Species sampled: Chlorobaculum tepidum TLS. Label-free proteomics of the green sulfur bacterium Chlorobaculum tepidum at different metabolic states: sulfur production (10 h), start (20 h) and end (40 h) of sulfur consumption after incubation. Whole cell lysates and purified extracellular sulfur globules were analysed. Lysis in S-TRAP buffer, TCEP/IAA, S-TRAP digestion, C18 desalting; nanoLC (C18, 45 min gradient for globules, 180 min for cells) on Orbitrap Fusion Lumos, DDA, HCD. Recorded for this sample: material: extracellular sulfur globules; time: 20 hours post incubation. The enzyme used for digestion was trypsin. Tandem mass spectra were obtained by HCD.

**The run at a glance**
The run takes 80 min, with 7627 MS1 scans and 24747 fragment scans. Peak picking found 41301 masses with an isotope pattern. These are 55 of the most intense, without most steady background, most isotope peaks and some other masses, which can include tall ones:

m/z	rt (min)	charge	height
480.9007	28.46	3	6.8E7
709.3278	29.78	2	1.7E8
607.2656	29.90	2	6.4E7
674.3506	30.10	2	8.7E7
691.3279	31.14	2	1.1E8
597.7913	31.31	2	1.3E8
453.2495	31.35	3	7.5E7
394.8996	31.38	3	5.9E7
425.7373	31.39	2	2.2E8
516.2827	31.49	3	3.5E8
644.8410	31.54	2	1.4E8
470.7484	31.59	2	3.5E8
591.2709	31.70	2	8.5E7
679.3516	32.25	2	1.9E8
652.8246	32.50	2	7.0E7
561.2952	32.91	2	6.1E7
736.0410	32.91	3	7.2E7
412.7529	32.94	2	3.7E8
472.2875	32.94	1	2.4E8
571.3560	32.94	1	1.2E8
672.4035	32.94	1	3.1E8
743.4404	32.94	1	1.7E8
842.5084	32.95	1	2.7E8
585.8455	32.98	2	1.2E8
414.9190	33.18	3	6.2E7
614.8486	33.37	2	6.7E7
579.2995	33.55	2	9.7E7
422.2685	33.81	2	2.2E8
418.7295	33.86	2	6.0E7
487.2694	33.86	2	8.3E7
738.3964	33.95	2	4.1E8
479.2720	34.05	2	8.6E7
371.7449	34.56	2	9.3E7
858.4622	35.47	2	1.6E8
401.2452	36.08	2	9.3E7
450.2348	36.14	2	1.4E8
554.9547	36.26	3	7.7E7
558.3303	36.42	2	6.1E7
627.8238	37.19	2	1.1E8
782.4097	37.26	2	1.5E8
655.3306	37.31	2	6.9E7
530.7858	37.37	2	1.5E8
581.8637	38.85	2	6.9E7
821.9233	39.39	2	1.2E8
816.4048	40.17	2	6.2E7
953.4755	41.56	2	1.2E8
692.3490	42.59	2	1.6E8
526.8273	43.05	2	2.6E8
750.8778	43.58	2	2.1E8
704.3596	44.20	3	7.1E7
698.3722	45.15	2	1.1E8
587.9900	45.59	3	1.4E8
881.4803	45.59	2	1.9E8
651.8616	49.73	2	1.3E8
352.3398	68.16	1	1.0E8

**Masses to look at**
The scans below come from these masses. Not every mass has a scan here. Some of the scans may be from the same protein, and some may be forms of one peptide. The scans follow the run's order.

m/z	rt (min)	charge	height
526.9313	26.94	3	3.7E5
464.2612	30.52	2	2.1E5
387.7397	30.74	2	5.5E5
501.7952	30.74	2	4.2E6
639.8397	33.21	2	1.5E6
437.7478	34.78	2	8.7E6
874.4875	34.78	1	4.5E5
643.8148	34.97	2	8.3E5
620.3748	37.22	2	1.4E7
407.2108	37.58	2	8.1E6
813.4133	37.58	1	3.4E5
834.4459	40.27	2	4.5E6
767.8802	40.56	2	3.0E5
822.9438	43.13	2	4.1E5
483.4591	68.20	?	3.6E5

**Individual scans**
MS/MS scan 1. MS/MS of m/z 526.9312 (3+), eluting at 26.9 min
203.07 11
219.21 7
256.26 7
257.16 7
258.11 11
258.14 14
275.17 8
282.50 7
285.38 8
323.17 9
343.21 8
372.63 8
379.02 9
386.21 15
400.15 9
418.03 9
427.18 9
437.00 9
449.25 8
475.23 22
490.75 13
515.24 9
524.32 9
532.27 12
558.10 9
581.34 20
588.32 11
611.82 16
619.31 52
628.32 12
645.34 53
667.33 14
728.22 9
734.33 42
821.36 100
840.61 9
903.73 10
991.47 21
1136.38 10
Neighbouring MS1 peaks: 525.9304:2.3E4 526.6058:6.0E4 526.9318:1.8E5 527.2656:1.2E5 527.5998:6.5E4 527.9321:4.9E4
Possible identities:
1. M[Oxidation]KQALGLSDSQEQK (almost certain)
From: Periplasmic heavy metal sensor (CT1309, Q8KCV1)
Fragment matches:
m/z 203.07: int SD
m/z 257.16: y2-H2O
m/z 258.11: int QE
m/z 258.14: y2-NH3
m/z 275.17: y2
m/z 323.17: b6 2+
m/z 386.21: y3-H2O
m/z 475.23: b4
m/z 515.24: y4-NH3
m/z 524.32: b5-CH4SO
m/z 532.27: y4
m/z 581.34: b6-CH4SO
m/z 588.32: b5
m/z 619.31: y5
m/z 628.32: b6-NH3
m/z 645.34: b6
m/z 734.33: y6
m/z 821.36: y7
m/z 991.47: y9

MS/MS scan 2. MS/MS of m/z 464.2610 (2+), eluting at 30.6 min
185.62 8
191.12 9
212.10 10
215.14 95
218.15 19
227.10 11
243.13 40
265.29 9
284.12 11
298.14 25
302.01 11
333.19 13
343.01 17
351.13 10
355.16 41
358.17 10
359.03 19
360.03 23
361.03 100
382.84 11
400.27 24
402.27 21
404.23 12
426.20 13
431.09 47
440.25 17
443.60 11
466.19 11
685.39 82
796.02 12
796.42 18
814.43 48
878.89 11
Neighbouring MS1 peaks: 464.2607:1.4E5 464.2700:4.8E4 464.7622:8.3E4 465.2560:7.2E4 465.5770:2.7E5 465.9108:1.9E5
Possible identities:
1. IEGPEAIAK (almost certain)
From: Pyridoxal phosphate biosynthetic protein PdxA (pdxA, Q8KEU1)
Fragment matches:
m/z 215.14: a2
m/z 218.15: y2
m/z 243.13: b2
m/z 284.12: int EGP
m/z 298.14: int PEA
m/z 355.16: int GPEA
m/z 402.27: y4
m/z 685.39: y7
m/z 796.42: y8-H2O
m/z 814.43: y8

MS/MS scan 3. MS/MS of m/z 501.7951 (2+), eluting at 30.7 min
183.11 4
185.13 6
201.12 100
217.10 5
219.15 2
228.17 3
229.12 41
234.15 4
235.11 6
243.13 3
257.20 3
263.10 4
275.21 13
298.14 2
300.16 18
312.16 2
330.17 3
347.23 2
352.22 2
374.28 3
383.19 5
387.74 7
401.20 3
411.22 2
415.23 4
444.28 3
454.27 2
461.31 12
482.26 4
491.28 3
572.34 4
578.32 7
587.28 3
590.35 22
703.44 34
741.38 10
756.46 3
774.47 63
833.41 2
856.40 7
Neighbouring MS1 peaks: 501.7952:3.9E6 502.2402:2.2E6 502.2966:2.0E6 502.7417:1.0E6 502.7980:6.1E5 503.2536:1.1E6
Possible identities:
1. DLALESVKK (almost certain)
From: Periplasmic heavy metal sensor (CT1309, Q8KCV1)
Fragment matches:
m/z 185.13: int LA
m/z 201.12: a2
m/z 228.17: int VK
m/z 229.12: b2
m/z 243.13: int LE
m/z 257.20: y2-H2O
m/z 275.21: y2
m/z 300.16: b3
m/z 312.16: int LES-H2O
m/z 330.17: int LES
m/z 352.22: y6 2+
m/z 374.28: y3
m/z 387.74: y7 2+
m/z 401.20: int ALES
m/z 444.28: y8 2+
m/z 461.31: y4
m/z 572.34: y5-H2O
m/z 590.35: y5
m/z 703.44: y6
m/z 756.46: y7-H2O
m/z 774.47: y7
Looks chimeric with: FDYSGSISK/2 at m/z 502.24, with y2 234.15, b2 263.10, y3 347.23, y5 491.28, y6 578.32, y7 741.38, y8 856.40

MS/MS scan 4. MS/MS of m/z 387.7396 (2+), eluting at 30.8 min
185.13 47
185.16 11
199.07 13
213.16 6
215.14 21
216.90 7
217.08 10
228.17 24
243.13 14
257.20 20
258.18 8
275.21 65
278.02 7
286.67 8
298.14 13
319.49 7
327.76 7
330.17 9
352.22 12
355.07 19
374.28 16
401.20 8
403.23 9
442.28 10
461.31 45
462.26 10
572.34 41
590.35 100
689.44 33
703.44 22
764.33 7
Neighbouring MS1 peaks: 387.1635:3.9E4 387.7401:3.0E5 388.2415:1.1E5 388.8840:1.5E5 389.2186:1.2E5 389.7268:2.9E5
Compared with scan 3, the neutral mass is about 228.11 Da lighter. The two peak together, so the shorter may have broken off the longer in the ion source. The peaks in common include scan 3's y2, y3, y4, y5, y6 and y6 2+.
Possible identities:
1. ALESVKK (almost certain)
From: Periplasmic heavy metal sensor (CT1309, Q8KCV1)
Fragment matches:
m/z 185.13: b2
m/z 199.07: int ES-H2O
m/z 215.14: int LE-CO
m/z 217.08: int ES
m/z 228.17: int VK
m/z 243.13: int LE
m/z 257.20: y2-H2O
m/z 258.18: y2-NH3
m/z 275.21: y2
m/z 286.67: y5-H2O 2+
m/z 330.17: int LES
m/z 352.22: y6 2+
m/z 374.28: y3
m/z 401.20: b4
m/z 461.31: y4
m/z 572.34: y5-H2O
m/z 590.35: y5
m/z 703.44: y6

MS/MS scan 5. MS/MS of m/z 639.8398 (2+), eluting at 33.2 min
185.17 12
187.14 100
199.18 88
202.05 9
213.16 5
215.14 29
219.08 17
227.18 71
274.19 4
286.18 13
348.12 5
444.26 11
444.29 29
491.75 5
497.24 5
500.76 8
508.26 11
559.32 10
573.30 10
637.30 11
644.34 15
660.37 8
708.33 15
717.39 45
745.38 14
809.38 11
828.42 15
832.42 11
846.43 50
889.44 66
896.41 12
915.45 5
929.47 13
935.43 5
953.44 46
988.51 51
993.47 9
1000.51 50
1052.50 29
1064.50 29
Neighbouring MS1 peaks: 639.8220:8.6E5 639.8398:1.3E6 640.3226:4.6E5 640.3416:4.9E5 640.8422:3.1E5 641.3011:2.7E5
Possible identities:
1. LLVGSTAESVM[Oxidation]R (almost certain)
From: Universal stress protein family (CT0106, Q8KG62)
Fragment matches:
m/z 199.18: a2
m/z 227.18: b2
m/z 444.26: y4-CH4SO
m/z 508.26: y4
m/z 573.30: y5-CH4SO
m/z 637.30: y5
m/z 644.34: y6-CH4SO
m/z 708.33: y6
m/z 745.38: y7-CH4SO
m/z 809.38: y7
m/z 832.42: y8-CH4SO
m/z 889.44: y9-CH4SO
m/z 896.41: y8
m/z 935.43: y9-H2O
m/z 953.44: y9
m/z 988.51: y10-CH4SO
m/z 1052.50: y10
Looks chimeric with: TIAM[Oxidation]EGTDGLVR/2 at m/z 639.82, with b2 215.14, y2 274.19, b3 286.18, y4 444.29, y5 559.32, y6 660.37, y7 717.39, y8 846.43, y9 993.47, y10 1064.50

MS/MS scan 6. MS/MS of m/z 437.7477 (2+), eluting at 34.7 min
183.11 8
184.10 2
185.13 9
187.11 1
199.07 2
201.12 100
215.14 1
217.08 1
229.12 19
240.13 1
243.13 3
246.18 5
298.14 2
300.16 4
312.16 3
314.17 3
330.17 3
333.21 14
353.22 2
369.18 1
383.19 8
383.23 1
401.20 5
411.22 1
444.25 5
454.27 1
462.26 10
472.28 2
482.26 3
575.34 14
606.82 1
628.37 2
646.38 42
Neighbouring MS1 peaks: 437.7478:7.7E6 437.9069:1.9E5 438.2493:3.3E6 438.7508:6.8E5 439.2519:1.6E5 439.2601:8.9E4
Compared with scan 3, this peptide measures about 128.09 Da lighter. The peaks in common include scan 3's b2 and b3. Shifted by that mass: that scan's y3 to 246.18 (y2 here), y4 to 333.21 (y3 here), y5 to 462.26 (y4 here), y6 to 575.34 (y5 here), y7 to 646.38 (y6 here).
Possible identities:
1. DLALESVK (almost certain)
From: Periplasmic heavy metal sensor (CT1309, Q8KCV1)
Fragment matches:
m/z 185.13: int LA
m/z 187.11: int SV
m/z 199.07: int ES-H2O
m/z 201.12: a2
m/z 215.14: int LE-CO
m/z 217.08: int ES
m/z 229.12: b2
m/z 243.13: int LE
m/z 246.18: y2
m/z 300.16: b3
m/z 312.16: int LES-H2O
m/z 314.17: int ALE
m/z 330.17: int LES
m/z 333.21: y3
m/z 401.20: int ALES
m/z 444.25: y4-H2O
m/z 462.26: y4
m/z 575.34: y5
m/z 628.37: y6-H2O
m/z 646.38: y6

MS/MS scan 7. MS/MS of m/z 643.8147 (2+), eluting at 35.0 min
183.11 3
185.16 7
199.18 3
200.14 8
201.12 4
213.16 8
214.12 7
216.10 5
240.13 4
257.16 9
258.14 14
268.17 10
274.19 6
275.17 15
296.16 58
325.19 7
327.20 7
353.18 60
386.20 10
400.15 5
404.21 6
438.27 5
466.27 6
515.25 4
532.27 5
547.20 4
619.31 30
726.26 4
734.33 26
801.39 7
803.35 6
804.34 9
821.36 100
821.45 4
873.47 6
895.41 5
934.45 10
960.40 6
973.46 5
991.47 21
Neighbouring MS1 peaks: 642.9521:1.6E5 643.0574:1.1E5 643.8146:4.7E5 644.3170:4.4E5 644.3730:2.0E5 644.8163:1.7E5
Against scan 1, this peptide measures about 292.16 Da lighter. The peaks in common include that scan's y2, y4, y5, y6, y7 and y9. Shifted by that mass: scan 1's b5 to 296.16 (b3 here), b6 to 353.18 (b4 here).
Possible identities:
1. [Gln->pyro-Glu]-QALGLSDSQEQK (almost certain)
From: Periplasmic heavy metal sensor (CT1309, Q8KCV1)
Fragment matches:
m/z 183.11: int LS-H2O
m/z 201.12: int LS
m/z 216.10: int SQ
m/z 257.16: y2-H2O
m/z 258.14: y2-NH3
m/z 268.17: a3
m/z 275.17: y2
m/z 296.16: b3
m/z 325.19: a4
m/z 353.18: b4
m/z 386.20: y3-H2O
m/z 404.21: y3
m/z 438.27: a5
m/z 466.27: b5
m/z 515.25: y4-NH3
m/z 532.27: y4
m/z 619.31: y5
m/z 734.33: y6
m/z 803.35: y7-H2O
m/z 804.34: y7-NH3
m/z 821.36: y7
m/z 934.45: y8
m/z 973.46: y9-H2O
m/z 991.47: y9

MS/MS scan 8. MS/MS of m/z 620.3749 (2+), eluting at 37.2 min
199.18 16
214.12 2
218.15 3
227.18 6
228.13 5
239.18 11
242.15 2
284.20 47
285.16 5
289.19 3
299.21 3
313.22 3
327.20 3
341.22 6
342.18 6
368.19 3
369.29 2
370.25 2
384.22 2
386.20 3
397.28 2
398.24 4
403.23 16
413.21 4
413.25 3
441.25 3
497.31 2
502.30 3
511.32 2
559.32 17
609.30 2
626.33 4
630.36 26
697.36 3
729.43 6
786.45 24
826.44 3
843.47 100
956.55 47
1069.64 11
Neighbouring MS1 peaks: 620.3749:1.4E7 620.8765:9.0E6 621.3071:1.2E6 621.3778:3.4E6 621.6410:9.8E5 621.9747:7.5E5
Possible identities:
1. AVIIGGVAGVNAAK (almost certain)
From: Citrate lyase, subunit2 (CT1088, Q8KDG2)
Fragment matches:
m/z 199.18: int II-CO
m/z 214.12: int VN
m/z 218.15: y2
m/z 227.18: int II
m/z 228.13: int IGG
m/z 284.20: b3
m/z 285.16: int VNA
m/z 289.19: y3
m/z 327.20: int IGGV
m/z 341.22: int IIGG
m/z 342.18: int AGVN
m/z 369.29: a4
m/z 386.20: y4-NH3
m/z 397.28: b4
m/z 403.23: y4
m/z 502.30: y5
m/z 511.32: b6
m/z 559.32: y6
m/z 630.36: y7
m/z 729.43: y8
m/z 786.45: y9
m/z 826.44: y10-NH3
m/z 843.47: y10
m/z 956.55: y11
m/z 1069.64: y12

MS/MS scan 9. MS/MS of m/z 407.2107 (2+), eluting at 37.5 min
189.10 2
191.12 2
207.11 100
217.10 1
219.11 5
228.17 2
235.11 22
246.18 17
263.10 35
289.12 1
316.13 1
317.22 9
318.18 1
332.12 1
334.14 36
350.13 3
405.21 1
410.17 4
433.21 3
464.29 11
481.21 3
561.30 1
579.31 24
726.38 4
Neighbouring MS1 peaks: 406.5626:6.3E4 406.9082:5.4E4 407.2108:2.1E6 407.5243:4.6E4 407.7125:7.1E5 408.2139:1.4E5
Possible identities:
1. SFDFAVK (almost certain)
From: Chlorosome envelope protein D (csmD, H2VFJ4)
Fragment matches:
m/z 191.12: int FA-CO
m/z 207.11: a2
m/z 217.10: b2-H2O
m/z 219.11: int FA
m/z 228.17: y2-H2O
m/z 235.11: b2
m/z 246.18: y2
m/z 263.10: int FD
m/z 317.22: y3
m/z 318.18: int FAV
m/z 332.12: b3-H2O
m/z 334.14: int DFA
m/z 350.13: b3
m/z 410.17: int FDF
m/z 433.21: int DFAV
m/z 464.29: y4
m/z 481.21: int FDFA
m/z 561.30: y5-H2O
m/z 579.31: y5
m/z 726.38: y6

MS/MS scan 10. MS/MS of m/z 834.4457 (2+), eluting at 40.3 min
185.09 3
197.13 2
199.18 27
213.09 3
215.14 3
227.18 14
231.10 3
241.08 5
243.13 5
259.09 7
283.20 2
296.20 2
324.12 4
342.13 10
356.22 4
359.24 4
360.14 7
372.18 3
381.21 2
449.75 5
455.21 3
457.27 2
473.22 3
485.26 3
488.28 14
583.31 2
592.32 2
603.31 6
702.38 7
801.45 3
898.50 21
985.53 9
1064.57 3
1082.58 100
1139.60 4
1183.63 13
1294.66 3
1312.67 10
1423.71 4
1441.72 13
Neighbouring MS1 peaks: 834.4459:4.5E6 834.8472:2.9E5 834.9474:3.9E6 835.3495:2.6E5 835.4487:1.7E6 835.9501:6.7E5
Possible identities:
1. LIEETPSPVVDEALR (almost certain)
From: Biotin carboxylase (accC, Q8KG13)
Fragment matches:
m/z 185.09: int PS
m/z 197.13: int PV
m/z 199.18: a2
m/z 213.09: int ET-H2O
m/z 215.14: int IE-CO
m/z 227.18: b2
m/z 231.10: int ET
m/z 241.08: int EE-H2O
m/z 243.13: int IE
m/z 259.09: int EE
m/z 296.20: int PVV
m/z 342.13: int EET-H2O
m/z 356.22: b3
m/z 359.24: y3
m/z 360.14: int EET
m/z 372.18: int IEE
m/z 381.21: int PSPV
m/z 449.75: y8 2+
m/z 457.27: a4
m/z 473.22: int IEET
m/z 485.26: b4
m/z 488.28: y4
m/z 583.31: y11-H2O 2+
m/z 592.32: y11 2+
m/z 603.31: y5
m/z 702.38: y6
m/z 801.45: y7
m/z 898.50: y8
m/z 985.53: y9
m/z 1064.57: y10-H2O
m/z 1082.58: y10
m/z 1183.63: y11
m/z 1294.66: y12-H2O
m/z 1312.67: y12
m/z 1423.71: y13-H2O
m/z 1441.72: y13

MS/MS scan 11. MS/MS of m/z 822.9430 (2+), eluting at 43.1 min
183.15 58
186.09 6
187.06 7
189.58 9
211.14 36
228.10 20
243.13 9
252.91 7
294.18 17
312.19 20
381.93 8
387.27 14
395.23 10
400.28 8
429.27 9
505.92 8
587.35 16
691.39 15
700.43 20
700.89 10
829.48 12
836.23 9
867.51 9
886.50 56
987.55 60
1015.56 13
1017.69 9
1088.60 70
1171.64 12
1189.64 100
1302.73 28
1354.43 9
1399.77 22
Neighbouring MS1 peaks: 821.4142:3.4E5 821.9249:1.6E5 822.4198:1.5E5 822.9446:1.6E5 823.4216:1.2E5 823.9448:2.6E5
Possible identities:
1. SSAPLTTTGELAEVIR (almost certain)
From: Ribosomal RNA small subunit methyltransferase H (rsmH, Q8KGC6)
Fragment matches:
m/z 183.15: int PL-CO
m/z 211.14: int PL
m/z 228.10: b3-H2O
m/z 243.13: int EL
m/z 294.18: int PLT-H2O
m/z 312.19: int PLT
m/z 387.27: y3
m/z 587.35: y5
m/z 691.39: y13-H2O 2+
m/z 700.43: y6
m/z 829.48: y7
m/z 886.50: y8
m/z 987.55: y9
m/z 1088.60: y10
m/z 1171.64: y11-H2O
m/z 1189.64: y11
m/z 1302.73: y12
m/z 1399.77: y13

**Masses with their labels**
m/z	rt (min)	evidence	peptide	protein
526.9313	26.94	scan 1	M[Oxidation]KQALGLSDSQEQK	Periplasmic heavy metal sensor (Q8KCV1)
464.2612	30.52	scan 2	IEGPEAIAK	pdxA
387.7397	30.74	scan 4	ALESVKK	Periplasmic heavy metal sensor (Q8KCV1)
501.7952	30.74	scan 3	DLALESVKK	Periplasmic heavy metal sensor (Q8KCV1)
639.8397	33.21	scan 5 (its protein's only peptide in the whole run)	LLVGSTAESVM[Oxidation]R	Universal stress protein family (Q8KG62) (rests on one peptide)
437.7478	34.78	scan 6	DLALESVK	Periplasmic heavy metal sensor (Q8KCV1)
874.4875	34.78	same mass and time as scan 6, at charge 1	DLALESVK	Periplasmic heavy metal sensor (Q8KCV1)
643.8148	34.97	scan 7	[Gln->pyro-Glu]-QALGLSDSQEQK	Periplasmic heavy metal sensor (Q8KCV1)
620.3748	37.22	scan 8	AVIIGGVAGVNAAK	Citrate lyase, subunit2 (Q8KDG2)
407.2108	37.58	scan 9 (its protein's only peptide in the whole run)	SFDFAVK	csmD (rests on one peptide)
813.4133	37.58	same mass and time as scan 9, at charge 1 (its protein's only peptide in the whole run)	SFDFAVK	csmD (rests on one peptide)
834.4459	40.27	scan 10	LIEETPSPVVDEALR	accC
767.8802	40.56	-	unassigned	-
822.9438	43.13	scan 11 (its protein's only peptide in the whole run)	SSAPLTTTGELAEVIR	rsmH (rests on one peptide)
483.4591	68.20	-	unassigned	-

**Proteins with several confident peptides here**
- Scans 1, 3, 4, 6 and 7: 5 peptides of Periplasmic heavy metal sensor (CT1309, Q8KCV1). These scans cover residues 66-79 and 104-112 of its 171 residues.